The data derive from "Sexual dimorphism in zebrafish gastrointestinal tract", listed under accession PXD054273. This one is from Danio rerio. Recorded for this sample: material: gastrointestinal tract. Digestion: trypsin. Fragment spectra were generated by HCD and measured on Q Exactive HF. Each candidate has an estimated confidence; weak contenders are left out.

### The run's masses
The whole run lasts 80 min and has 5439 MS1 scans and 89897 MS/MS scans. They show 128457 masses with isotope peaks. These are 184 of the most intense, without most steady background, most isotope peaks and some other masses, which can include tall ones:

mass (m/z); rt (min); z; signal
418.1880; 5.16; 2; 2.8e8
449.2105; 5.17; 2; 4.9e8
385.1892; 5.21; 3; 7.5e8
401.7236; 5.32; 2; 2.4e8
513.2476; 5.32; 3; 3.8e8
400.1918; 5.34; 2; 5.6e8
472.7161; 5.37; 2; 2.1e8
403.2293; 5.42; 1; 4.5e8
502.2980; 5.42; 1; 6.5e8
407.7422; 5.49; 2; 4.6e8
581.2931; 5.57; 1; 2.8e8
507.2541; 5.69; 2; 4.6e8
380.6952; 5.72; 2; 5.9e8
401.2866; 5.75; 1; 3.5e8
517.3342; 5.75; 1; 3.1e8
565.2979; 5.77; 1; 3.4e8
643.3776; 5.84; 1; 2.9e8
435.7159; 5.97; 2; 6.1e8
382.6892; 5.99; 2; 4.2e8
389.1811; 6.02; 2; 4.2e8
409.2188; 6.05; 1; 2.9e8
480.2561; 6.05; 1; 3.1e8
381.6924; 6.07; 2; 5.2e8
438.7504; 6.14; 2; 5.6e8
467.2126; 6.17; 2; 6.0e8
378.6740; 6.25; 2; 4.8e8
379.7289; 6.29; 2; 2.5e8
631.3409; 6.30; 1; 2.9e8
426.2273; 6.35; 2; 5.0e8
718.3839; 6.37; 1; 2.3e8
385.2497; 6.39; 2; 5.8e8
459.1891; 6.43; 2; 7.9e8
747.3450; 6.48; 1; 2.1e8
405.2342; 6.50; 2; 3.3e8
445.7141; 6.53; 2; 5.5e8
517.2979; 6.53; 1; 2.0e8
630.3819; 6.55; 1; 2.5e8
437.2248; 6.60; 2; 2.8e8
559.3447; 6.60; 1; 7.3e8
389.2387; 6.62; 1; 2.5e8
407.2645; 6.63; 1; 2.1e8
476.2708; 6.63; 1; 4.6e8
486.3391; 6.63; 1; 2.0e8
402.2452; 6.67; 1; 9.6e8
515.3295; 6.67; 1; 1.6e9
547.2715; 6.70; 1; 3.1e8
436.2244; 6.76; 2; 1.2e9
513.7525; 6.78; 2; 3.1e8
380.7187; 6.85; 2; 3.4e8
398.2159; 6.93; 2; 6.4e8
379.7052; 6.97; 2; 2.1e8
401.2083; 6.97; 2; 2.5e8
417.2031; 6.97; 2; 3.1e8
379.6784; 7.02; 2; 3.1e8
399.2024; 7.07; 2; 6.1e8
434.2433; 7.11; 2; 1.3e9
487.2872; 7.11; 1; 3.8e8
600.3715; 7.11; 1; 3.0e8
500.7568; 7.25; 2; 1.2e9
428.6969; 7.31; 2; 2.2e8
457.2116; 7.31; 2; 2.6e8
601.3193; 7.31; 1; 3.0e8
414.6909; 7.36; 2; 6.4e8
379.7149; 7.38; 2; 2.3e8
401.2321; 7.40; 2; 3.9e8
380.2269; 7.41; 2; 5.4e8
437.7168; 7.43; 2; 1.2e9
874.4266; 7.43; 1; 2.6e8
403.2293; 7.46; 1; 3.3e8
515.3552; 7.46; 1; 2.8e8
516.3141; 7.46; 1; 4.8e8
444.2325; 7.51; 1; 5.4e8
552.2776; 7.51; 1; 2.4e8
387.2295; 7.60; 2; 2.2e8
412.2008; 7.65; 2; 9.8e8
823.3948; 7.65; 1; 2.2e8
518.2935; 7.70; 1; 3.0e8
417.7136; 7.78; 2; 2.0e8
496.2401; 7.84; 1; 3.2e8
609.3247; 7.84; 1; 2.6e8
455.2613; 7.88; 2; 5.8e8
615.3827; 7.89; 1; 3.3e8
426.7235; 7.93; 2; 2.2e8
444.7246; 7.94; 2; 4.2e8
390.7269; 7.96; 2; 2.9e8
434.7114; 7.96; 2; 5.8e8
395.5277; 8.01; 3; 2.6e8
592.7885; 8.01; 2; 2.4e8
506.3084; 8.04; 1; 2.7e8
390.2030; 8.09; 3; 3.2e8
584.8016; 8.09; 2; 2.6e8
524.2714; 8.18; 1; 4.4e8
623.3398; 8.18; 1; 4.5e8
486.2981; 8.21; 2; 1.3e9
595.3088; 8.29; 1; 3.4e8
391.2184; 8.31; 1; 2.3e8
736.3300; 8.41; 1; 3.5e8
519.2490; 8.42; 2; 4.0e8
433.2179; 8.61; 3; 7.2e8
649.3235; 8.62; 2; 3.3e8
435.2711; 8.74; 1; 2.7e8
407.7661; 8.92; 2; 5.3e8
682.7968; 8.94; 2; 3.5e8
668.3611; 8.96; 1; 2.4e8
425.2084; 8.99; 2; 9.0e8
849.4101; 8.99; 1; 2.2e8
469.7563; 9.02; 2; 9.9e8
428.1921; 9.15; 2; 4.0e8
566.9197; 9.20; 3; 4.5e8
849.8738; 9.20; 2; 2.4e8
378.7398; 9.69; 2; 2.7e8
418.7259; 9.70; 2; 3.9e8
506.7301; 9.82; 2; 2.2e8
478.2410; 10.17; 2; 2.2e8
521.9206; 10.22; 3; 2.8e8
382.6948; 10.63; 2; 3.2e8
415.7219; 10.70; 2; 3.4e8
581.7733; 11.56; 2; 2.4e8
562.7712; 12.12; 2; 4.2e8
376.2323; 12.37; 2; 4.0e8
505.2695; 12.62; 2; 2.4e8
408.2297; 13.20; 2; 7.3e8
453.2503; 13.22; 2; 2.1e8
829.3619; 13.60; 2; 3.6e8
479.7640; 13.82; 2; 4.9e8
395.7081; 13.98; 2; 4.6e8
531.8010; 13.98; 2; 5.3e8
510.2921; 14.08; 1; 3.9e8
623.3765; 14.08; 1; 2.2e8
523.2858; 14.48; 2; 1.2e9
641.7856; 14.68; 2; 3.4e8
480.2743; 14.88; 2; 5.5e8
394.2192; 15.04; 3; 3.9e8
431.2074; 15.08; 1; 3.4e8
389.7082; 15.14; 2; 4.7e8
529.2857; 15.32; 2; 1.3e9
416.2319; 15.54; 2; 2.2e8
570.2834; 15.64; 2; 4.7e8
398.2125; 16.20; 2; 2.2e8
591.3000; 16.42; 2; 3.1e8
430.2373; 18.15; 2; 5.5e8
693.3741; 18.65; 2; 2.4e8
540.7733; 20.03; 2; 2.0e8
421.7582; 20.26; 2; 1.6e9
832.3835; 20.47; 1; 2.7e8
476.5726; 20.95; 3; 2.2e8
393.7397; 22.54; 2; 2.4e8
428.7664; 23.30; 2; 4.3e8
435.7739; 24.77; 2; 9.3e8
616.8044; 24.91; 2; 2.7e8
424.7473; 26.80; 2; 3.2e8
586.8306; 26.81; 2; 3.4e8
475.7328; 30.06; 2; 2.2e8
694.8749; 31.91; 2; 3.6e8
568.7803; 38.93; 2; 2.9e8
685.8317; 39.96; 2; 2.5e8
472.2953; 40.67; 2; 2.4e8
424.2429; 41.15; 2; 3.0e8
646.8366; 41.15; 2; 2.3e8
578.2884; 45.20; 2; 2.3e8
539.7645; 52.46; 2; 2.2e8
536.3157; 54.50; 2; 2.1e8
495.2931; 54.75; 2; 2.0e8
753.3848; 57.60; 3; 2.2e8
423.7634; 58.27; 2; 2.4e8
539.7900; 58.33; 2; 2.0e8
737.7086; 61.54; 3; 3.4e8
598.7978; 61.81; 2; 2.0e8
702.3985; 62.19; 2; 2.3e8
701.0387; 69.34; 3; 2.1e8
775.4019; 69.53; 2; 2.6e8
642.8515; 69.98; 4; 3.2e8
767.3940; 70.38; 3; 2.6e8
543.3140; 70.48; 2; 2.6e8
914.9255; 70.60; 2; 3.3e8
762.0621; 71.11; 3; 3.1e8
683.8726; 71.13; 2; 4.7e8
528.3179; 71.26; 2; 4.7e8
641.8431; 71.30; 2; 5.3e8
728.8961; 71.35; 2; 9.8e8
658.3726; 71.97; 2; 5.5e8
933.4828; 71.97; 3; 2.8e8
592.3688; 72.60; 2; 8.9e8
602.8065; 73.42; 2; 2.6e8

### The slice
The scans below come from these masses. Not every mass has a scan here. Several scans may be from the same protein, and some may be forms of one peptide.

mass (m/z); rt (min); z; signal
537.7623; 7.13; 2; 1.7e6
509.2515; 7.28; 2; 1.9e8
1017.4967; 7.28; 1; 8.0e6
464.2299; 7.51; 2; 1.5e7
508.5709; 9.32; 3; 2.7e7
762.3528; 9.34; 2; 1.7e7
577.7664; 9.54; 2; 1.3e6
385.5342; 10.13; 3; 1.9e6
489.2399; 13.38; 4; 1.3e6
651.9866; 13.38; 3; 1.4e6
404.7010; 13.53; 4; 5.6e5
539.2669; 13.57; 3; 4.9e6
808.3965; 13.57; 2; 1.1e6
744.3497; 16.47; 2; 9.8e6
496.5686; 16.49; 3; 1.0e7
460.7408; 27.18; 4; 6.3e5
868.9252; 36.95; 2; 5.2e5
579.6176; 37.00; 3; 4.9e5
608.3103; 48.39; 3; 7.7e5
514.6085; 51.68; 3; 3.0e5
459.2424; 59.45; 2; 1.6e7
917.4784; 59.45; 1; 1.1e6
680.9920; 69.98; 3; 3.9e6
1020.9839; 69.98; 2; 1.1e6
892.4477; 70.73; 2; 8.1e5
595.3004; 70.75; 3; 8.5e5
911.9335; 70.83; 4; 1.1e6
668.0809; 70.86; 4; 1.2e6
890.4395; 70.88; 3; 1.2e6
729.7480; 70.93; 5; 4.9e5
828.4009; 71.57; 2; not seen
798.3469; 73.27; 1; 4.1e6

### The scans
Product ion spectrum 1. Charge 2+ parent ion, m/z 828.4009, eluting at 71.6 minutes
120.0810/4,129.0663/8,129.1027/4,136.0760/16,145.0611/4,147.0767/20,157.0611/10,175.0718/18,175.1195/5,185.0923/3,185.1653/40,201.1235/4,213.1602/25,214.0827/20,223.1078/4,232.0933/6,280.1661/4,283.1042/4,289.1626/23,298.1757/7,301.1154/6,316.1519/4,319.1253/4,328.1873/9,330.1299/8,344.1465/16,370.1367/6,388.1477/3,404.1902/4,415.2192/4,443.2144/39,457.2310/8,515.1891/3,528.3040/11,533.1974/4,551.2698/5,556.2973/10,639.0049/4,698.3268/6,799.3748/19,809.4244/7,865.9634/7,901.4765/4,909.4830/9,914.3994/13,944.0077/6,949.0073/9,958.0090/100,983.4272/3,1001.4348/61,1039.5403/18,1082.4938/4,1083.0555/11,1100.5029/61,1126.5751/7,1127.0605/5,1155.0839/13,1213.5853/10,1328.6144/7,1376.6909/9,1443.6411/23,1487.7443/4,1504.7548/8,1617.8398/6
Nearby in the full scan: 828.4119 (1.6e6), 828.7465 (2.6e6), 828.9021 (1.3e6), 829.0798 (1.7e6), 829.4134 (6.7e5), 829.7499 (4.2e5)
Candidate: LVDDIVSDTFFDNR 0.99
Peak annotations: 1100.5029: y9 | 1001.4348: y8 | 185.1653: a2 | 443.2144: b4 | 213.1602: b2 | 289.1626: y2 | 1443.6411: y12 | 799.3748: y6 | 344.1465: int. DDI | 914.3994: y7 | 528.3040: a5 | 1213.5853: y10 | 556.2973: b5 | 328.1873: b3 | 330.1299: int. VDD | 1328.6144: y11 | 698.3268: y5 | 175.1195: y1 | 404.1902: y3 | 415.2192: a4 | 120.0810: imm(F) | 1082.4938: y9-H2O | 983.4272: y8-H2O

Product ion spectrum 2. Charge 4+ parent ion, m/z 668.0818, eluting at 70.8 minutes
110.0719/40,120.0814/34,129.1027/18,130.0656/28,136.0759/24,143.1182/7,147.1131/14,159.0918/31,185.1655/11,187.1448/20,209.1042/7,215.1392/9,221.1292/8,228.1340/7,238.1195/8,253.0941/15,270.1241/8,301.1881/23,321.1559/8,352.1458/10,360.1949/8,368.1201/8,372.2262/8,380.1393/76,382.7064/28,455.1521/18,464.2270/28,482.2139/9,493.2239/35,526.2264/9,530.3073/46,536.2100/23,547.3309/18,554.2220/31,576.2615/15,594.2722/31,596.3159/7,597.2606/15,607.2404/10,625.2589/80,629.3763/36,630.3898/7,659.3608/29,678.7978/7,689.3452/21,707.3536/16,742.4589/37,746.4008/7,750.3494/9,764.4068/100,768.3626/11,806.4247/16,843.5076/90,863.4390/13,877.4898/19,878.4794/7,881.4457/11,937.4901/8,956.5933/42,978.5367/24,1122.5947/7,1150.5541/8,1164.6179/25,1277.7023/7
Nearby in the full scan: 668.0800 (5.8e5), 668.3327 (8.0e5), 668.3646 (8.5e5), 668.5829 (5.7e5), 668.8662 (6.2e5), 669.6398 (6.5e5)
Candidate: HDDSVAPGTTFTYIWTLPASHAPGK 0.99
Peak annotations: 764.4068: y8 | 625.2589: b6 | 110.0719: imm(H) | 120.0814: imm(F) | 554.2220: b5 | 159.0918: imm(W) | 464.2270: int. PASHA | 382.7064: y8^2 | 1164.6179: y11 | 978.5367: y10 | 136.0759: imm(Y) | 536.2100: b5-H2O | 301.1881: y3 | 187.1448: int. TL-CO | 877.4898: y9 | 129.1027: y1-H2O | 455.1521: b4 | 253.0941: b2 | 597.2606: a6 | 147.1131: y1 | 526.2264: a5 | 482.2139: b10-H2O^2 | 215.1392: int. TL | 368.1201: b3 | 372.2262: y4 | 746.4008: y8-H2O | 209.1042: int. HA | 1277.7023: y12 | 596.3159: y6

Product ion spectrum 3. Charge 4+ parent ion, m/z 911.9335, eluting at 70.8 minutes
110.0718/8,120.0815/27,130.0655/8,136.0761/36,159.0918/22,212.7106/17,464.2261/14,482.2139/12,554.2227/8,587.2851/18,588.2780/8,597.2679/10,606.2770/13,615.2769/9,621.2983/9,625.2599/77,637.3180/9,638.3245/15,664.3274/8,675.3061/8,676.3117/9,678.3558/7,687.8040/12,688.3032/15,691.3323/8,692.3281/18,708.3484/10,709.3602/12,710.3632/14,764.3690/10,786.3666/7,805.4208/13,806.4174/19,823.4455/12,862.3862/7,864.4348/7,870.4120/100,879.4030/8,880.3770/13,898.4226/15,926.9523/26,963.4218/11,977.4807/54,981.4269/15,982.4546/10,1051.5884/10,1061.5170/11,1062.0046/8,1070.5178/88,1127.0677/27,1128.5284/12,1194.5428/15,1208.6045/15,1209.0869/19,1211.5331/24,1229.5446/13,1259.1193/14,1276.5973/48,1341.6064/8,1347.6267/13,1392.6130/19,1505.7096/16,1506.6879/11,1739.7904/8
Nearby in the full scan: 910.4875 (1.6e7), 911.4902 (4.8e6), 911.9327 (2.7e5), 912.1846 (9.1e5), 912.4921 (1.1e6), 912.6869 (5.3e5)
Relative to scan 2, the neutral mass is about 975.41 Da heavier. The peaks in common include scan 2's b5 and b6. Shifted by that mass, divided by the ion's charge: scan 2's y3 to 1276.5973 (y11 here), y4 to 1347.6267 (y12 here), y8 to 1739.7904 (y16 here), y8^2 to 870.4120 (y16^2 here).
Candidate: HDDSVAPGTTFTYIWTLPASHAPGKDDTNC(cam)LTR 0.99
Peak annotations: 870.4120: y16^2 | 1070.5178: y19^2 | 625.2599: b6 | 977.4807: y18^2 | 1276.5973: y11 | 136.0761: imm(Y) | 1127.0677: y20^2 | 120.0815: imm(F) | 926.9523: y17^2 | 1211.5331: b12-H2O | 159.0918: imm(W) | 1392.6130: b13 | 1505.7096: b14 | 688.3032: b13-H2O^2 13C | 981.4269: b10 | 1208.6045: y21^2 | 464.2261: int. PASHA | 1259.1193: y22^2 | 606.2770: b12-H2O^2 | 880.3770: b9 | 1229.5446: b12 | 1347.6267: y12 | 687.8040: b13-H2O^2 | 482.2139: b10-H2O^2 | 963.4218: b10-H2O | 1061.5170: y19-H2O^2 | 764.3690: y6 | 597.2679: a6 | 615.2769: b12^2 | 110.0718: imm(H) | 554.2227: b5 | 879.4030: y7 | 1739.7904: y16 | 1062.0046: y19-NH3^2 | 786.3666: y14^2

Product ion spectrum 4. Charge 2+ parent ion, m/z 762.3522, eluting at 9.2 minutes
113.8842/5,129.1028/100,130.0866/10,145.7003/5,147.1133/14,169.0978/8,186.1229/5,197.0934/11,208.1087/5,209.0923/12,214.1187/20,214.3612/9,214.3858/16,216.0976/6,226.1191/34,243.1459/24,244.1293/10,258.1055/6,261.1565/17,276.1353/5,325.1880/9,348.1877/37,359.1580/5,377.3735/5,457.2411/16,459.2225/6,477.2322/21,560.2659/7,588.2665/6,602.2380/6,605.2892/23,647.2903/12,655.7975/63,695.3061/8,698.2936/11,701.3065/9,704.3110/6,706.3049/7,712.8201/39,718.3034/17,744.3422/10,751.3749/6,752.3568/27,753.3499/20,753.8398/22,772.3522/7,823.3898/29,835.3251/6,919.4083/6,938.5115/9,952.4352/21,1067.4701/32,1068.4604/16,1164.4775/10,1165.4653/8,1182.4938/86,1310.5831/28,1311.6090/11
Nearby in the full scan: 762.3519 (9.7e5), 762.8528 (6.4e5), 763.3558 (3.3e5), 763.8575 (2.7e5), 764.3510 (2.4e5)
Candidate: VNKDDEAFQESNK 0.99
Peak annotations: 129.1028: y1-H2O | 1182.4938: y10 | 655.7975: y11^2 | 712.8201: y12^2 | 348.1877: y3 | 1067.4701: y9 | 823.3898: y7 | 1310.5831: y11 | 752.3568: y6 | 243.1459: y2-H2O | 605.2892: y5 | 753.8398: p-NH3^2 | 952.4352: y8 | 477.2322: y4 | 753.3499: p-H2O^2 | 214.1187: b2 | 261.1565: y2 | 457.2411: b4 | 147.1133: y1 | 647.2903: y11-NH3^2 | 197.0934: b2-NH3 | 244.1293: y2-NH3 | 1164.4775: y10-H2O | 130.0866: y1-NH3 | 701.3065: b6 | 325.1880: b3-NH3 | 1165.4653: y10-NH3 | 772.3522: b7 | 588.2665: y5-NH3 | 919.4083: b8 | 459.2225: y4-H2O | 704.3110: y12-NH3^2 | 276.1353: int. FQ | 186.1229: a2 | 359.1580: int. KDD

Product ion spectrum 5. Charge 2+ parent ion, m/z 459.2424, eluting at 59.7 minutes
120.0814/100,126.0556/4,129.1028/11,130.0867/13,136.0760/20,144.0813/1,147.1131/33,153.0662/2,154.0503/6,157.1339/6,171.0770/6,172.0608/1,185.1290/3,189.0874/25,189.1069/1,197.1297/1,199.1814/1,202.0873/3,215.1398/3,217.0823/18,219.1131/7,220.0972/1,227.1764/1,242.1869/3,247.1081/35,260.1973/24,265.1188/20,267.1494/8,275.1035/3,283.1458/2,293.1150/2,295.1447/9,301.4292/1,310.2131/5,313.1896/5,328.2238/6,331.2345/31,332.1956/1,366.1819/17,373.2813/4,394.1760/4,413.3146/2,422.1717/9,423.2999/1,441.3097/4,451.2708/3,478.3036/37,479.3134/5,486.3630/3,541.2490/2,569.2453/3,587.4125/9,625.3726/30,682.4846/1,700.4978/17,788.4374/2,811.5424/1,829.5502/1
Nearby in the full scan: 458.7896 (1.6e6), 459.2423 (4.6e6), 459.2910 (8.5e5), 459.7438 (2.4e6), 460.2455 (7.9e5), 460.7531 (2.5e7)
Candidate: EYFFAIK 0.99
Peak annotations: 120.0814: imm(F) | 478.3036: y4 | 147.1131: y1 | 331.2345: y3 | 625.3726: y5 | 260.1973: y2 | 265.1188: a2 | 136.0760: imm(Y) | 366.1819: int. FFA | 130.0867: y1-NH3 | 129.1028: y1-H2O | 422.1717: b3-H2O | 295.1447: int. FF | 267.1494: int. FF-CO | 219.1131: int. FA | 157.1339: int. AI-CO | 313.1896: y5^2 | 275.1035: b2-H2O | 242.1869: y2-H2O | 569.2453: b4-H2O | 185.1290: int. AI | 788.4374: y6 | 293.1150: b2 | 332.1956: int. FAI

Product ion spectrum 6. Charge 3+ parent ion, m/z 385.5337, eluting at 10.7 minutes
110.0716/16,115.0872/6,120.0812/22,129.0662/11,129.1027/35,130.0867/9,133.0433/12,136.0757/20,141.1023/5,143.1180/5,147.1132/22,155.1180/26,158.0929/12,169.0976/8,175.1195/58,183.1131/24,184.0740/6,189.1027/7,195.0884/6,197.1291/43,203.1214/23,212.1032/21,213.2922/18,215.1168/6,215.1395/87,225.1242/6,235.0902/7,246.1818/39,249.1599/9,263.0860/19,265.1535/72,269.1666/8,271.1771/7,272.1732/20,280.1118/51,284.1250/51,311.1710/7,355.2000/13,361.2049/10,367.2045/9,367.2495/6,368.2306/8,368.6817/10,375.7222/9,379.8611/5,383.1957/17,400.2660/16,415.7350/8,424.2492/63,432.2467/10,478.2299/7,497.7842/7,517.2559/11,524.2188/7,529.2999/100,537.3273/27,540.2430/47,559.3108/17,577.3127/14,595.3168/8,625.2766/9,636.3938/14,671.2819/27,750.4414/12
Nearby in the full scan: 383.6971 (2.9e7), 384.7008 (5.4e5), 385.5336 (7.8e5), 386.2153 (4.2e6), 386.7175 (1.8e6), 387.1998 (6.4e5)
Candidate: C(cam)FPNVHKPR 0.99
Peak annotations: 424.2492: y7^2 | 175.1195: y1 | 280.1118: a2 | 537.3273: y4 | 120.0812: imm(F) | 272.1732: y2 | 400.2660: y3 | 110.0716: imm(H) | 636.3938: y5 | 158.0929: y1-NH3 | 750.4414: y6 | 133.0433: a1 | 375.7222: y6^2 | 367.2045: y6-NH3^2 | 415.7350: y7-NH3^2 | 269.1666: y4^2 | 311.1710: int. PNV | 497.7842: y8^2 | 379.8611: p-NH3^3

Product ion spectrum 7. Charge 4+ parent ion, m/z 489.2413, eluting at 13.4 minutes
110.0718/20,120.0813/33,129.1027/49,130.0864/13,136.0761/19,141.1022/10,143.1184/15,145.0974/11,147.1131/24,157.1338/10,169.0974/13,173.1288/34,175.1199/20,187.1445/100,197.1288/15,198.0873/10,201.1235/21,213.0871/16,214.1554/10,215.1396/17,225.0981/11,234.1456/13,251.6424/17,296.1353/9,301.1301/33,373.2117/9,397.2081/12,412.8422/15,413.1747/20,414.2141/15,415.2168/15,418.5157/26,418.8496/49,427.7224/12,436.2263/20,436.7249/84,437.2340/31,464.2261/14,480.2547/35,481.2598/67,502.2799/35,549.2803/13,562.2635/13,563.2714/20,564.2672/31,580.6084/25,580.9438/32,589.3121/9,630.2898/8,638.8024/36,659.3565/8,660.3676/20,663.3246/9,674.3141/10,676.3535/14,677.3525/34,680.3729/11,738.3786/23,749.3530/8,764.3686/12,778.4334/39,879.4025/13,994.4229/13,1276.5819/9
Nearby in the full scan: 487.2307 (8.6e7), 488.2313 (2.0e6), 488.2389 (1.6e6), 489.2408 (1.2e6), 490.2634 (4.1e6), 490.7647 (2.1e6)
Compared with scan 3, this peptide measures about 1690.77 Da lighter. The peaks in common include scan 3's y6, y7 and y11.
Candidate: TLPASHAPGKDDTNC(cam)LTR 0.99
Peak annotations: 187.1445: a2 | 638.8024: y11^2 | 580.9438: y16^3 13C | 580.6084: y16^3 | 175.1199: y1 | 110.0718: imm(H) | 215.1396: b2 | 197.1288: b2-H2O | 464.2261: int. PASHA | 994.4229: y8 | 879.4025: y7 | 549.2803: y4 | 764.3686: y6 | 674.3141: y12^2 | 296.1353: int. ASH | 663.3246: y5 | 1276.5819: y11 | 589.3121: b6-H2O | 630.2898: y11-NH3^2

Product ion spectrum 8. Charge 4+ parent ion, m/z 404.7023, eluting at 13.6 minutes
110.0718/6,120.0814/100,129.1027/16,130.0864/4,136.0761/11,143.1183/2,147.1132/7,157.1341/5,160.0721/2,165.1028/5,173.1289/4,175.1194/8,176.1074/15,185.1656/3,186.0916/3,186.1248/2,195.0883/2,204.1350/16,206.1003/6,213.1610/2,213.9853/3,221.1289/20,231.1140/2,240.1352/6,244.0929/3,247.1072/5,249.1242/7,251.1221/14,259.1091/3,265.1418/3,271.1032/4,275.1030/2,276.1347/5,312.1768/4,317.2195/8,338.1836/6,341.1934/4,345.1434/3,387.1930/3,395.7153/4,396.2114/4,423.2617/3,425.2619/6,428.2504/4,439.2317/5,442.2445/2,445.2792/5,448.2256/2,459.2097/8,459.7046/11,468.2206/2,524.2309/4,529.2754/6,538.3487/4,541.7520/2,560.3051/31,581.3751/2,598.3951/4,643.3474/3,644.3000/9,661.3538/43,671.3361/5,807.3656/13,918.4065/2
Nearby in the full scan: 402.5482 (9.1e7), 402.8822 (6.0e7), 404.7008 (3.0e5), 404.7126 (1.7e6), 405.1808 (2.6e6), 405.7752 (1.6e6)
Candidate: KAVYHQYTDATYR 0.60; or AHQETFPSLC(cam)QLGK 0.05; or something else 0.35
Peak annotations (first sequence): 136.0761: imm(Y) | 175.1194: y1 | 110.0718: imm(H) | 338.1836: y2 | 439.2317: y3

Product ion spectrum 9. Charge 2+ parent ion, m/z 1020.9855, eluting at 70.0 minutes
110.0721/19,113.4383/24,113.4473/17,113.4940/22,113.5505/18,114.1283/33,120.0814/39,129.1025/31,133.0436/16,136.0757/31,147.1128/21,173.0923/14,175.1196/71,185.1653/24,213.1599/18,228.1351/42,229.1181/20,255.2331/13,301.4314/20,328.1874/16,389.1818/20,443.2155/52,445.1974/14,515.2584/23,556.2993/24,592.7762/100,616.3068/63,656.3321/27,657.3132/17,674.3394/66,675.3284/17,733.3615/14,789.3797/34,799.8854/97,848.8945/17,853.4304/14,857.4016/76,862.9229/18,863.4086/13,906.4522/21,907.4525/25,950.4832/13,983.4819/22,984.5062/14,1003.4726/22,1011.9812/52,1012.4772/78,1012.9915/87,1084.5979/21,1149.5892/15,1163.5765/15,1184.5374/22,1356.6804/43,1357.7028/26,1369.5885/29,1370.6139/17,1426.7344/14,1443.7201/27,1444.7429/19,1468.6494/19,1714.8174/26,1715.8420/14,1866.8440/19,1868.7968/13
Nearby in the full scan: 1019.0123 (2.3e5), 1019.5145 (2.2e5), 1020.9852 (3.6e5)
Against scan 1, this peptide measures about 385.17 Da heavier. Shared peaks include that scan's b2, b3, b4, b5 and y1. Moved by the same mass: that scan's y2 to 674.3394 (y5 here), y6 to 1184.5374 (y9 here).
Candidate: LVDDIVSDTFFDNRNDR 0.90
Peak annotations: 592.7762: y9^2 | 799.8854: y13^2 | 1012.4772: p-NH3^2 | 857.4016: y14^2 | 175.1196: y1 | 674.3394: y5 | 443.2155: b4 | 1011.9812: p-H2O^2 | 120.0814: imm(F) | 1369.5885: y11-NH3 | 656.3321: y5-H2O | 556.2993: b5 | 185.1653: a2 | 1184.5374: y9 | 229.1181: int. DI | 1468.6494: y12-NH3 | 1866.8440: b16 | 213.1599: b2 | 657.3132: y5-NH3 | 848.8945: y14-NH3^2 | 328.1874: b3

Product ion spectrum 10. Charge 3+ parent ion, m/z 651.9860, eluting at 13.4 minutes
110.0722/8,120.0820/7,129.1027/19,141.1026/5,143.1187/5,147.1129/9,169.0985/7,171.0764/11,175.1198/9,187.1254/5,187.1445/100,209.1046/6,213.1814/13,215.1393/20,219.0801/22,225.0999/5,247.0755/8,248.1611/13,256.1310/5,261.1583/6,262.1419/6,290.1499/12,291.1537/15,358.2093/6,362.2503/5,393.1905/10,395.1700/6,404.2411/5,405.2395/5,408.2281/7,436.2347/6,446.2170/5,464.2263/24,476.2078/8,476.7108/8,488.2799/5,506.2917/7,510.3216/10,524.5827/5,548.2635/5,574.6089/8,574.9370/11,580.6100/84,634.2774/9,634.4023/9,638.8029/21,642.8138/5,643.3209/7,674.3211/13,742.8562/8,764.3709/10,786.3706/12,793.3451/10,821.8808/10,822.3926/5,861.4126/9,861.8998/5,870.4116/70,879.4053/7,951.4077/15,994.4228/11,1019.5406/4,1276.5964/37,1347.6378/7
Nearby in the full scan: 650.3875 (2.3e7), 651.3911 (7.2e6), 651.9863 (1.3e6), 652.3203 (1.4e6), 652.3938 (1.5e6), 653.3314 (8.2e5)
Same neutral mass as scan 7, in a different charge state and at about the same time. Shared peaks include scan 7's y1, y6, y7, y8, y11, y11^2, y12^2 and y16^3.
Candidate: TLPASHAPGKDDTNC(cam)LTR 0.99
Peak annotations: 187.1445: a2 | 580.6100: y16^3 | 870.4116: y16^2 | 1276.5964: y11 | 464.2263: int. PASHA | 638.8029: y11^2 | 215.1393: b2 | 674.3211: y12^2 | 786.3706: y14^2 | 994.4228: y8 | 393.1905: int. PASH | 764.3709: y6 | 821.8808: y15^2 | 175.1198: y1 | 861.4126: y16-H2O^2 | 110.0722: imm(H) | 742.8562: y13^2 | 879.4053: y7 | 1347.6378: y12 | 169.0985: int. PA | 209.1046: int. HA | 861.8998: y16-NH3^2 | 548.2635: y15^3 | 141.1026: int. PA-CO | 256.1310: int. PAS | 225.0999: int. SH

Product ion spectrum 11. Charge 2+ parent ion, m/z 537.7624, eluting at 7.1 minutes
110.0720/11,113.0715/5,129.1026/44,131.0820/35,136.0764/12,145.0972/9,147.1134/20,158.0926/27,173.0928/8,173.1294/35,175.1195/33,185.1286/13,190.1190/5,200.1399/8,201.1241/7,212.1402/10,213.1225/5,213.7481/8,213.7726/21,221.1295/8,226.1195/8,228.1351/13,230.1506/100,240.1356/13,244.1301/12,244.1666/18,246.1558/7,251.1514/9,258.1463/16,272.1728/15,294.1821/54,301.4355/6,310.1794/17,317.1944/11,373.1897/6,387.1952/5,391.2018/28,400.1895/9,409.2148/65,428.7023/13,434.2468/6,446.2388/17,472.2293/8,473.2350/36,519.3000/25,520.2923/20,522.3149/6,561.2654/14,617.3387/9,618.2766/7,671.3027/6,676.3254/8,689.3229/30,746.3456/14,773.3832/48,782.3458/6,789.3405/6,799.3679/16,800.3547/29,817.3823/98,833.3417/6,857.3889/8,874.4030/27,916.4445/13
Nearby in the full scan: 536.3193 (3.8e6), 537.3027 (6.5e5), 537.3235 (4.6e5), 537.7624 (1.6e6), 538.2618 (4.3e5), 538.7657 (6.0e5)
Candidate: (cam)-TVQQDEAAR 0.75; or something else 0.25
Peak annotations: 230.1506: a2 | 817.3823: y7 | 131.0820: a1 | 175.1195: y1 | 689.3229: y6 | 800.3547: y7-NH3 | 158.0926: y1-NH3 | 446.2388: y4 | 258.1463: b2 | 799.3679: y7-H2O | 561.2654: y5 | 916.4445: y8 | 240.1356: b2-H2O | 317.1944: y3 | 400.1895: y7-H2O^2 | 246.1558: y2

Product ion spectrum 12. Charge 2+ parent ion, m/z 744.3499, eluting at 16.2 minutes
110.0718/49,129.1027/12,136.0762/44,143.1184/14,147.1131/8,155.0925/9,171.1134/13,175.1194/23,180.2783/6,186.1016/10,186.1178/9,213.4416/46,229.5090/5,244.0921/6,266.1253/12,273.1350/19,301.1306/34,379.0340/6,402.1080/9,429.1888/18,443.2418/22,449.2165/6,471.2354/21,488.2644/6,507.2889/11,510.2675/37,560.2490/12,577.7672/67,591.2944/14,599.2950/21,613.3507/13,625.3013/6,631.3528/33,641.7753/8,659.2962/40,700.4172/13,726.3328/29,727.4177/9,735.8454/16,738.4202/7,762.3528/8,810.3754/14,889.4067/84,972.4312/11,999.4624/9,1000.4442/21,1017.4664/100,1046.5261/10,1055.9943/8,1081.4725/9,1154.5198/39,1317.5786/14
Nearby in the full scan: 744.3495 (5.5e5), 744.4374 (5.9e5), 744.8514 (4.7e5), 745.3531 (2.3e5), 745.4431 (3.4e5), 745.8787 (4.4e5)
Candidate: AVYHQYTDATYR 0.99
Peak annotations: 1017.4664: y8 | 889.4067: y7 | 577.7672: y9^2 | 110.0718: imm(H) | 136.0762: imm(Y) | 659.2962: y10^2 | 1154.5198: y9 | 510.2675: y4 | 301.1306: int. YH | 726.3328: y6 | 175.1194: y1 | 443.2418: a4 | 599.2950: b5 | 1000.4442: y8-NH3 | 471.2354: b4 | 273.1350: int. YH-CO | 429.1888: int. YHQ | 735.8454: p-NH3^2 | 143.1184: a2 | 1317.5786: y10 | 171.1134: b2 | 266.1253: int. HQ | 999.4624: y8-H2O | 762.3528: b6 | 625.3013: y5

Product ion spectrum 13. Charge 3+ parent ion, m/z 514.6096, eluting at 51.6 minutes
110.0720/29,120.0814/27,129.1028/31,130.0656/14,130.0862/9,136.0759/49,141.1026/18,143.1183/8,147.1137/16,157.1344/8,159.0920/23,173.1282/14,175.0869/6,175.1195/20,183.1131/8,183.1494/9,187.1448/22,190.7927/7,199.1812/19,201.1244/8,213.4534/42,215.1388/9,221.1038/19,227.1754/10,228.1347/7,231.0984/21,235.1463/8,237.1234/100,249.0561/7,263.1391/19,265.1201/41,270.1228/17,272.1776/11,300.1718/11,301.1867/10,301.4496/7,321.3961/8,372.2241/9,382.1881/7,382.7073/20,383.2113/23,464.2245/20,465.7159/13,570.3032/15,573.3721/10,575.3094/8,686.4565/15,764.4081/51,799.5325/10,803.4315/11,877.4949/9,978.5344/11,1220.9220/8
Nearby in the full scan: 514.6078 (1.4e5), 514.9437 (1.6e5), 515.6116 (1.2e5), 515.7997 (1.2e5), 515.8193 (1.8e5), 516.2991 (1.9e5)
Against scan 2, the neutral mass is about 1127.49 Da lighter. Shared peaks include that scan's y1, y3, y4, y8, y8^2, y9 and y10.
Candidate: TYIWTLPASHAPGK 0.99
Peak annotations: 237.1234: a2 | 764.4081: y8 | 136.0759: imm(Y) | 265.1201: b2 | 129.1028: y1-H2O | 110.0720: imm(H) | 159.0920: imm(W) | 187.1448: int. TL-CO | 464.2245: int. PASHA | 382.7073: y8^2 | 147.1137: y1 | 978.5344: y10 | 272.1776: int. IW-CO | 300.1718: int. IW | 301.1867: y3 | 215.1388: int. TL | 130.0862: y1-NH3 | 877.4949: y9 | 372.2241: y4

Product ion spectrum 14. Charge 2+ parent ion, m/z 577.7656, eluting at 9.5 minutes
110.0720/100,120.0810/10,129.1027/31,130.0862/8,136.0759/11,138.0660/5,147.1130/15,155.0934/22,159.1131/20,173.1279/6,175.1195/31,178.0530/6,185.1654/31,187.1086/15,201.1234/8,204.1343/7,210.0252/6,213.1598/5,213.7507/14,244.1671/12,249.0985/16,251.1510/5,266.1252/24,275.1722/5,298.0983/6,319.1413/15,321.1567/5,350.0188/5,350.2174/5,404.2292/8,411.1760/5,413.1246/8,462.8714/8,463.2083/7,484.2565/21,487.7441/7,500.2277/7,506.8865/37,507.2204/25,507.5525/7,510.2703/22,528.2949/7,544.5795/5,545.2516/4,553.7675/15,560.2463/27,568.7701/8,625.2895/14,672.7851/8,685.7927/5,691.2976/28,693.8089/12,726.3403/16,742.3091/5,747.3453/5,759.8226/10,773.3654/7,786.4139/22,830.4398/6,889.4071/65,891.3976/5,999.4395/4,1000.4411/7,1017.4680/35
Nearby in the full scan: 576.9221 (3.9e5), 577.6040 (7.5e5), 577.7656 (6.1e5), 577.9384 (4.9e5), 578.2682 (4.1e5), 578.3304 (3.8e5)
Against scan 12, the neutral mass is about 333.17 Da lighter. Shared peaks include that scan's y1, y4, y5, y6, y7 and y8. Moved by the same mass: scan 12's b5 to 266.1252 (b2 here).
Candidate: HQYTDATYR 0.99
Peak annotations: 110.0720: imm(H) | 889.4071: y7 | 1017.4680: y8 | 175.1195: y1 | 266.1252: b2 | 510.2703: y4 | 249.0985: b2-NH3 | 726.3403: y6 | 625.2895: y5 | 136.0759: imm(Y) | 500.2277: y8-H2O^2 | 1000.4411: y8-NH3 | 411.1760: b3-H2O | 321.1567: y2-NH3

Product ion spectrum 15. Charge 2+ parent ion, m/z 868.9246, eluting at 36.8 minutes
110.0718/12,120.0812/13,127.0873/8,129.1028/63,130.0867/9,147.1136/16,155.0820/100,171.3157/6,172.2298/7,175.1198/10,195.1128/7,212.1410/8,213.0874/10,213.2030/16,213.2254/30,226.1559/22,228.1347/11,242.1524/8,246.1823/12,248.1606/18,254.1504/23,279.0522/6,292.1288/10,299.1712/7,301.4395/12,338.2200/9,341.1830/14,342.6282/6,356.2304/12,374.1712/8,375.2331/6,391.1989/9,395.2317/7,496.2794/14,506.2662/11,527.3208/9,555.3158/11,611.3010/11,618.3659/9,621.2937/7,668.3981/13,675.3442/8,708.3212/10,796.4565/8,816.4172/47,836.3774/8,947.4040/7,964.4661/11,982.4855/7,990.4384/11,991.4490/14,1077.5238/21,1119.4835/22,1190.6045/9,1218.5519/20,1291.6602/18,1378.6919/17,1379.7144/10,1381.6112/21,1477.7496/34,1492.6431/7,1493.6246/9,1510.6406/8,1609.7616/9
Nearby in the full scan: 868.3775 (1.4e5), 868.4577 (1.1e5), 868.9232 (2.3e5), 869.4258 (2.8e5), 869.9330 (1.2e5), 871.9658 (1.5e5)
Candidate: KVQYVEYTDDTFTK 0.99
Peak annotations: 129.1028: y1-H2O | 1119.4835: y9 | 1381.6112: y11 | 1218.5519: y10 | 248.1606: y2 | 147.1136: y1 | 991.4490: y8 13C | 496.2794: y4 | 120.0812: imm(F) | 356.2304: b3 | 990.4384: y8 | 611.3010: y5 | 506.2662: b8^2 | 708.3212: y6-H2O | 338.2200: b3-H2O | 130.0867: y1-NH3 | 618.3659: b5 | 391.1989: int. VQY | 1492.6431: y12-NH3 | 621.2937: b10^2 | 395.2317: y3

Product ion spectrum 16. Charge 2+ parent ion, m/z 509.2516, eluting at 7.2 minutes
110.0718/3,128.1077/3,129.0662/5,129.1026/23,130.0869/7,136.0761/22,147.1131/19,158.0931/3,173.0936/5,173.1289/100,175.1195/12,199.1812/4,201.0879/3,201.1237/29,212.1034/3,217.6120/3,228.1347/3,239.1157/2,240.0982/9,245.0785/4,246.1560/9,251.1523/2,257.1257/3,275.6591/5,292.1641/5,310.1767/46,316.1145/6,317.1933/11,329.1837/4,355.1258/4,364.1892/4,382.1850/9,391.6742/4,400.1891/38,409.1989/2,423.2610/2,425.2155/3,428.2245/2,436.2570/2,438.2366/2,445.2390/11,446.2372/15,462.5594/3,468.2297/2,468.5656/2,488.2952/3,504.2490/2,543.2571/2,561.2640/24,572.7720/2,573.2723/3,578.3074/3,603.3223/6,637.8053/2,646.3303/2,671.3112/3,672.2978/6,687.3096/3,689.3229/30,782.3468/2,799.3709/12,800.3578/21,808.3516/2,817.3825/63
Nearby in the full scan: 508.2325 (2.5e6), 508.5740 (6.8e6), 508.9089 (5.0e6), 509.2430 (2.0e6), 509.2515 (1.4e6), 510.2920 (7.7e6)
Candidate: TVQQDEAAR 0.99
Peak annotations: 173.1289: a2 | 817.3825: y7 | 400.1891: y7-H2O^2 | 689.3229: y6 | 201.1237: b2 | 561.2640: y5 | 800.3578: y7-NH3 | 446.2372: y4 | 175.1195: y1 | 799.3709: y7-H2O | 317.1933: y3 | 246.1560: y2 | 672.2978: y6-NH3 | 316.1145: int. DEA | 173.0936: int. EA-CO | 329.1837: b3 | 245.0785: int. DE | 671.3112: y6-H2O | 201.0879: int. EA | 257.1257: int. QQ | 228.1347: int. VQ | 158.0931: y1-NH3 | 543.2571: y5-H2O | 409.1989: y7^2 | 428.2245: y4-H2O

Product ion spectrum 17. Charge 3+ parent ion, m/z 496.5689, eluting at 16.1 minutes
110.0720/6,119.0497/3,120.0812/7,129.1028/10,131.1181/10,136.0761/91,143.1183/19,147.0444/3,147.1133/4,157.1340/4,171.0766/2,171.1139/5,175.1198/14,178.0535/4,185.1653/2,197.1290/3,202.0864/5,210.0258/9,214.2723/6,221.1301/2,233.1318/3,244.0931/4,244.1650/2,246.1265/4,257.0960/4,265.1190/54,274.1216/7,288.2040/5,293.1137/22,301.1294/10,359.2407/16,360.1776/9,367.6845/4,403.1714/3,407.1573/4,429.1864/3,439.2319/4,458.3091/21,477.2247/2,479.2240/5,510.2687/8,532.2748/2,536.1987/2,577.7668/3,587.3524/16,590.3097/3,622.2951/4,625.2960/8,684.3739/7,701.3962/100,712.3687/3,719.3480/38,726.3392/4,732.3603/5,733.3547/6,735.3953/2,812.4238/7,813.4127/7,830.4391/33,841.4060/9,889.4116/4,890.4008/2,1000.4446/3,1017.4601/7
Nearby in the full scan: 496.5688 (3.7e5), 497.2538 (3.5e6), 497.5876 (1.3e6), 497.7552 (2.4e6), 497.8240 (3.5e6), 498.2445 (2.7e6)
Same neutral mass as scan 12, in a different charge state and at about the same time. Shared peaks include scan 12's b2, y1, y4, y5, y6, y7, y8 and y9^2.
Candidate: AVYHQYTDATYR 0.99
Peak annotations: 136.0761: imm(Y) | 143.1183: a2 | 175.1198: y1 | 625.2960: y5 | 510.2687: y4 | 1017.4601: y8 | 110.0720: imm(H) | 171.1139: b2 | 439.2319: y3 | 889.4116: y7 | 726.3392: y6 | 429.1864: int. YHQ | 577.7668: y9^2 | 1000.4446: y8-NH3

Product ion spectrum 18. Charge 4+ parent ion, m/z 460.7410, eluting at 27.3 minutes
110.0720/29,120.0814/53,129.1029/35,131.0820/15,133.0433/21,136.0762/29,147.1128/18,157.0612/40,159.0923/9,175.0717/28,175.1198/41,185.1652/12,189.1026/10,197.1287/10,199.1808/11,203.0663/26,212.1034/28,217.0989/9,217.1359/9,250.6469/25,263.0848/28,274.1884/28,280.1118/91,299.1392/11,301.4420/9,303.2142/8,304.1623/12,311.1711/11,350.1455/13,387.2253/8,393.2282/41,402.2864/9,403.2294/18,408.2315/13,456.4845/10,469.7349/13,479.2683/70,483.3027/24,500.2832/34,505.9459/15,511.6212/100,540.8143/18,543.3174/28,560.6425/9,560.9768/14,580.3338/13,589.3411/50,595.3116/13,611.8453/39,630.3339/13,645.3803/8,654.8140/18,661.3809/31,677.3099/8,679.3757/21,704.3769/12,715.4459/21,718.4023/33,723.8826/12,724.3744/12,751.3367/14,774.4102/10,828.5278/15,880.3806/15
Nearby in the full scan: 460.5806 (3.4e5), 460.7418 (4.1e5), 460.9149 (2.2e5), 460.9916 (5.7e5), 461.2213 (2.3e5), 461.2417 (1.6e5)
Against scan 6, this peptide measures about 685.36 Da heavier. Recurring here: that scan's y1. Moved by the same mass, divided by the ion's charge: scan 6's y4^2 to 611.8453 (y10^2 here), y6^2 to 718.4023 (y12^2 here).
Candidate: C(cam)FPNVHKPRPFGEVR 0.99
Peak annotations: 511.6212: y13^3 | 280.1118: a2 | 479.2683: y8^2 | 120.0814: imm(F) | 175.1198: y1 | 611.8453: y10^2 | 718.4023: y12^2 | 661.3809: y11^2 | 110.0720: imm(H) | 212.1034: int. PN | 274.1884: y2 | 543.3174: y9^2 | 133.0433: a1 | 403.2294: y3 | 560.9768: y14^3 13C | 408.2315: y10^3 | 304.1623: y5^2 | 704.3769: y6 | 311.1711: int. PNV | 456.4845: p-NH3^4 | 560.6425: y14^3

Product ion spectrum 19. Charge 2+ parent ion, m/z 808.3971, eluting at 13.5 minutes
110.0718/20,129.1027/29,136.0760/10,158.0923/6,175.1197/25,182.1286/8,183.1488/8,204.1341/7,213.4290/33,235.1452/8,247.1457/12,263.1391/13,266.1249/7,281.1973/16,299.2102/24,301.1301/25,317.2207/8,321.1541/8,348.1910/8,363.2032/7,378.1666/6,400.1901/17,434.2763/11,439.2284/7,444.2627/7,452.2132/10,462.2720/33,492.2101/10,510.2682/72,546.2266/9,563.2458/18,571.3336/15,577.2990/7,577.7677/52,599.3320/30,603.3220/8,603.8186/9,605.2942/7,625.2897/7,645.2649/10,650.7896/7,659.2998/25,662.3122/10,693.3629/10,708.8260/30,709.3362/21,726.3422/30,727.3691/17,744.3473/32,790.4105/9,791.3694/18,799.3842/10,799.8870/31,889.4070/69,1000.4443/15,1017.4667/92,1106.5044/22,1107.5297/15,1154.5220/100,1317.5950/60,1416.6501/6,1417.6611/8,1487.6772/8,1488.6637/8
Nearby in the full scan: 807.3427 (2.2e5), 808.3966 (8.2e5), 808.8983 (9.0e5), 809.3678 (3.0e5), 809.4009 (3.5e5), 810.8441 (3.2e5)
Relative to scan 12, the neutral mass is about 128.09 Da heavier. Recurring here: scan 12's y5, y6, y7, y8, y9, y9^2, y10 and y10^2. Shifted by that mass: that scan's b2 to 299.2102 (b3 here), b4 to 599.3320 (b5 here).
Candidate: KAVYHQYTDATYR 0.99
Peak annotations: 1154.5220: y9 | 1017.4667: y8 | 510.2682: y4 | 889.4070: y7 | 1317.5950: y10 | 577.7677: y9^2 | 462.2720: b4 | 744.3473: y12^2 | 799.8870: p-NH3^2 | 599.3320: b5 | 726.3422: y6 | 708.8260: y11^2 | 659.2998: y10^2 | 175.1197: y1 | 301.1301: int. YH | 299.2102: b3 | 110.0718: imm(H) | 281.1973: b3-H2O | 1000.4443: y8-NH3 | 571.3336: a5 | 263.1391: int. VY | 434.2763: a4 | 136.0760: imm(Y) | 799.3842: p-H2O^2 | 235.1452: int. VY-CO | 182.1286: b2-H2O | 1487.6772: y12 | 321.1541: y2-NH3 | 1417.6611: y11 13C | 625.2897: y5 | 444.2627: b4-H2O | 266.1249: int. HQ | 439.2284: y3 | 650.7896: y10-NH3^2 | 1416.6501: y11 | 158.0923: y1-NH3

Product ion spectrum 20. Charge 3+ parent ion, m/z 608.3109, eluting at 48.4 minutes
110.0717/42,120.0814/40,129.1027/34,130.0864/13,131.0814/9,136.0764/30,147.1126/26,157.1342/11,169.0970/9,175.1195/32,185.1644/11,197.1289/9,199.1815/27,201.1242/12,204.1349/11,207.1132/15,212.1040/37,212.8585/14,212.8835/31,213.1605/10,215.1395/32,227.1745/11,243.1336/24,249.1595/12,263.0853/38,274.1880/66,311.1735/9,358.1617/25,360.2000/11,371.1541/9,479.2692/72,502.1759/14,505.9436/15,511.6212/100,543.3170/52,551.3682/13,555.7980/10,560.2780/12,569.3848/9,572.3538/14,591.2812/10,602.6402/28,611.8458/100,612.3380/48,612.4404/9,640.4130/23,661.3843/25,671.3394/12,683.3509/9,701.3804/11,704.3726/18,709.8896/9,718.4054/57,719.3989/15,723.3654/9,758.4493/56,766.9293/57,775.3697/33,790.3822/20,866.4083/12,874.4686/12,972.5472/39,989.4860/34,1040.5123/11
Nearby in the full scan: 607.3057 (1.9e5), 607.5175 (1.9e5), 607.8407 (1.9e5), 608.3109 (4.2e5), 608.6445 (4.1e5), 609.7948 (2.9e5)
Against scan 18, this peptide measures about 17.02 Da lighter. Recurring here: that scan's y2, y6, y8^2, y9^2, y10^2, y11^2, y12^2 and y13^3.
Candidate: C(pyrocam)FPNVHKPRPFGEVR 0.75; or something else 0.25
Peak annotations: 511.6212: y13^3 | 611.8458: y10^2 | 479.2692: y8^2 | 274.1880: y2 | 766.9293: y13^2 | 718.4054: y12^2 | 543.3170: y9^2 | 110.0717: imm(H) | 120.0814: imm(F) | 263.0853: a2 | 212.1040: int. PN | 775.3697: b13^2 | 175.1195: y1 | 602.6402: p-NH3^3 | 661.3843: y11^2 | 704.3726: y6 | 502.1759: b4 | 866.4083: b7 | 560.2780: b9^2 | 311.1735: int. PNV | 709.8896: y12-NH3^2

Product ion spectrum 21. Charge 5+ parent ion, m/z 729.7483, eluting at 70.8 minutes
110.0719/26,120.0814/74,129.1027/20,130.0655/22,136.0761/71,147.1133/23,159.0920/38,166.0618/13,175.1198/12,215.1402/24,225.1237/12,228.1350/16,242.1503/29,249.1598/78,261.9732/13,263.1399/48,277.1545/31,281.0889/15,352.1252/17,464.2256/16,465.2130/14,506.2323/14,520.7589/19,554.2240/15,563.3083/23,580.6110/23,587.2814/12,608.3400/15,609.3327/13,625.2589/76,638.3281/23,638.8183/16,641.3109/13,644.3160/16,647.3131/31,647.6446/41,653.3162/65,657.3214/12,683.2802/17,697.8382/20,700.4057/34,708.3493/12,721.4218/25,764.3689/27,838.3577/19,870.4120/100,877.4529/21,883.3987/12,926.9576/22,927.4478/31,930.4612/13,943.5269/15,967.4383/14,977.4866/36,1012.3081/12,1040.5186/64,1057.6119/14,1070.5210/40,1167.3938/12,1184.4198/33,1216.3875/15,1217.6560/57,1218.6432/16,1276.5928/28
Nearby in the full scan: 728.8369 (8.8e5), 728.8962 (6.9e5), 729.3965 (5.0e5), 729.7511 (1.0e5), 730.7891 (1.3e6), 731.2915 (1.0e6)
The same neutral mass as scan 3, in a different charge state and at about the same time. The peaks in common include that scan's b5, b6, y6, y11, y16^2, y17^2, y18^2 and y19^2.
Candidate: HDDSVAPGTTFTYIWTLPASHAPGKDDTNC(cam)LTR 0.90
Peak annotations: 870.4120: y16^2 | 625.2589: b6 | 120.0814: imm(F) | 136.0761: imm(Y) | 1070.5210: y19^2 | 159.0920: imm(W) | 977.4866: y18^2 | 1276.5928: y11 | 764.3689: y6 | 110.0719: imm(H) | 580.6110: y16^3 | 926.9576: y17^2 | 464.2256: int. PASHA | 554.2240: b5 | 175.1198: y1

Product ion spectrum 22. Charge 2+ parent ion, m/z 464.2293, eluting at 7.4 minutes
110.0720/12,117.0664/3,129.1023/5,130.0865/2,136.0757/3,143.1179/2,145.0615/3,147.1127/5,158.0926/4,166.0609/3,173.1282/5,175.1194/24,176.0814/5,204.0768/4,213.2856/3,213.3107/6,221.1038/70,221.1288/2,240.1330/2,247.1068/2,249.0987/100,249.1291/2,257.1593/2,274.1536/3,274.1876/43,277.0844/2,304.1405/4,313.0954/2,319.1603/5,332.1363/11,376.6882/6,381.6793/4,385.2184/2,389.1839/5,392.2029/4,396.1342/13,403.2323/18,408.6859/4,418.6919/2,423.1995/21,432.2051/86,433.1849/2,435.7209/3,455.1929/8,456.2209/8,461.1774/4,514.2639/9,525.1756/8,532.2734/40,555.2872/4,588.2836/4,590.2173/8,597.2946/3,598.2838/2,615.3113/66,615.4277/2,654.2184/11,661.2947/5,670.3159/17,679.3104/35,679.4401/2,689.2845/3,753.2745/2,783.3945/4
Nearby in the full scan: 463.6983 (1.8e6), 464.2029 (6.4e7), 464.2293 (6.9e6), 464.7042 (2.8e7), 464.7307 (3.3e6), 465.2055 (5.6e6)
Candidate: GSLDVHGDK 0.90
Peak annotations: 670.3159: y6 | 110.0720: imm(H) | 456.2209: y4 | 129.1023: y1-H2O | 319.1603: y3 | 147.1127: y1 | 555.2872: y5 | 392.2029: y7^2 | 783.3945: y7 | 117.0664: a2 | 435.7209: y8^2 | 145.0615: b2 | 240.1330: b3-H2O | 130.0865: y1-NH3

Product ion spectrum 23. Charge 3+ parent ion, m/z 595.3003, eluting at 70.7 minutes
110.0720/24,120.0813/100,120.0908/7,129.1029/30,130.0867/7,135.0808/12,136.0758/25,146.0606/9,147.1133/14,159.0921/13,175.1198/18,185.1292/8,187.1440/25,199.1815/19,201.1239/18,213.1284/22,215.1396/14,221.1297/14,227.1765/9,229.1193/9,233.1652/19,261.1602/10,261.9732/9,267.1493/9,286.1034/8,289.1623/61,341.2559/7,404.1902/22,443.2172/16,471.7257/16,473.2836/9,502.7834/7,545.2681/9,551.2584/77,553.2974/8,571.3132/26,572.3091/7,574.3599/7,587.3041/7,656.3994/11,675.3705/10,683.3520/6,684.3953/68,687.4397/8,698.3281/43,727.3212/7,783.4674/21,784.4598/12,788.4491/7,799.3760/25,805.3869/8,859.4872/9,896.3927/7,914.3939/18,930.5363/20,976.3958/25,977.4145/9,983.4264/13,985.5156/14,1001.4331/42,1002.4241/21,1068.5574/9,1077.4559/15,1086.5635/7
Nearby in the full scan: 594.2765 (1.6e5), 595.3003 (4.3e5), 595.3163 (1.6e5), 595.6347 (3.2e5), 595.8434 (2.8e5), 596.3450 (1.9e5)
Against scan 1, this peptide measures about 128.09 Da heavier. The peaks in common include that scan's y1, y2, y3, y5, y6, y7 and y8. Moved by the same mass: that scan's b2 to 341.2559 (b3 here), b4 to 571.3132 (b5 here), b5 to 684.3953 (b6 here).
Candidate: KLVDDIVSDTFFDNR 0.99
Peak annotations: 120.0813: imm(F) | 551.2584: y4 | 684.3953: b6 | 289.1623: y2 | 698.3281: y5 | 1001.4331: y8 | 571.3132: b5 | 799.3760: y6 | 404.1902: y3 | 783.4674: b7 | 201.1239: int. DI-CO | 175.1198: y1 | 914.3939: y7 | 443.2172: int. LVDD | 985.5156: b9 | 983.4264: y8-H2O | 656.3994: a6 | 229.1193: int. DI | 1068.5574: b10-H2O | 805.3869: b14^2 | 553.2974: b5-H2O | 341.2559: b3 | 1086.5635: b10 | 896.3927: y7-H2O

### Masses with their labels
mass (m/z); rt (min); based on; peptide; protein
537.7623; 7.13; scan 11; (cam)-TVQQDEAAR (uncertain); ferroxidase (Q7ZU12), if the peptide is right
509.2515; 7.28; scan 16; TVQQDEAAR; ferroxidase (Q7ZU12)
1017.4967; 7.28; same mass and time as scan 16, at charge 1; TVQQDEAAR; ferroxidase (Q7ZU12)
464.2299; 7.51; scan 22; GSLDVHGDK; ferroxidase (Q7ZU12)
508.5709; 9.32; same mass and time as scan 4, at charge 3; VNKDDEAFQESNK; ferroxidase (Q7ZU12)
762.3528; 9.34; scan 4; VNKDDEAFQESNK; ferroxidase (Q7ZU12)
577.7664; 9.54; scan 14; HQYTDATYR; ferroxidase (Q7ZU12)
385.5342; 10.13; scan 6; C(cam)FPNVHKPR; ferroxidase (Q7ZU12)
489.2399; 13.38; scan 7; TLPASHAPGKDDTNC(cam)LTR; ferroxidase (Q7ZU12)
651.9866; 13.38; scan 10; TLPASHAPGKDDTNC(cam)LTR; ferroxidase (Q7ZU12)
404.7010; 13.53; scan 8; KAVYHQYTDATYR (uncertain); ferroxidase (Q7ZU12), if the peptide is right
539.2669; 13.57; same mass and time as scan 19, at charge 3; KAVYHQYTDATYR; ferroxidase (Q7ZU12)
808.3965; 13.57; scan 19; KAVYHQYTDATYR; ferroxidase (Q7ZU12)
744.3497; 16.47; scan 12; AVYHQYTDATYR; ferroxidase (Q7ZU12)
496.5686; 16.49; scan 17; AVYHQYTDATYR; ferroxidase (Q7ZU12)
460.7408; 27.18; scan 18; C(cam)FPNVHKPRPFGEVR; ferroxidase (Q7ZU12)
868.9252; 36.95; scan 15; KVQYVEYTDDTFTK; ferroxidase (Q7ZU12)
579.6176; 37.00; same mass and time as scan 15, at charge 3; KVQYVEYTDDTFTK; ferroxidase (Q7ZU12)
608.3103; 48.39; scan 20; C(pyrocam)FPNVHKPRPFGEVR (uncertain); ferroxidase (Q7ZU12), if the peptide is right
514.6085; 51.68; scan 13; TYIWTLPASHAPGK; ferroxidase (Q7ZU12)
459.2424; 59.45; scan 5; EYFFAIK; ferroxidase (Q7ZU12)
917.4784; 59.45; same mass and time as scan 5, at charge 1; EYFFAIK; ferroxidase (Q7ZU12)
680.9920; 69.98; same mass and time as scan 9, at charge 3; LVDDIVSDTFFDNRNDR; ferroxidase (Q7ZU12)
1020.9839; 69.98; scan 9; LVDDIVSDTFFDNRNDR; ferroxidase (Q7ZU12)
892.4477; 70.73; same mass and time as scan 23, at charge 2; KLVDDIVSDTFFDNR; ferroxidase (Q7ZU12)
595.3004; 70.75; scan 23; KLVDDIVSDTFFDNR; ferroxidase (Q7ZU12)
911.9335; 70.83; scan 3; HDDSVAPGTTFTYIWTLPASHAPGKDDTNC(cam)LTR; ferroxidase (Q7ZU12)
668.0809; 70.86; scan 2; HDDSVAPGTTFTYIWTLPASHAPGK; ferroxidase (Q7ZU12)
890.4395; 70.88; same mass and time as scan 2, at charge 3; HDDSVAPGTTFTYIWTLPASHAPGK; ferroxidase (Q7ZU12)
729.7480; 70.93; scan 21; HDDSVAPGTTFTYIWTLPASHAPGKDDTNC(cam)LTR; ferroxidase (Q7ZU12)
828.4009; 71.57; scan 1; LVDDIVSDTFFDNR; ferroxidase (Q7ZU12)
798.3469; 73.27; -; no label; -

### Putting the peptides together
- Scans 1, 2, 3, 4, 5, 6, 7, 9, 10, 12, 13, 14, 15, 16, 17, 18, 19, 21, 22 and 23: 17 peptides of ferroxidase (cp, Q7ZU12). These scans cover residues 24-30, 48-56, 72-84, 148-180, 206-214, 249-261, 360-374, 399-416 and 423-436 of its 1087 residues. Scans 8, 11 and 20 may belong here too.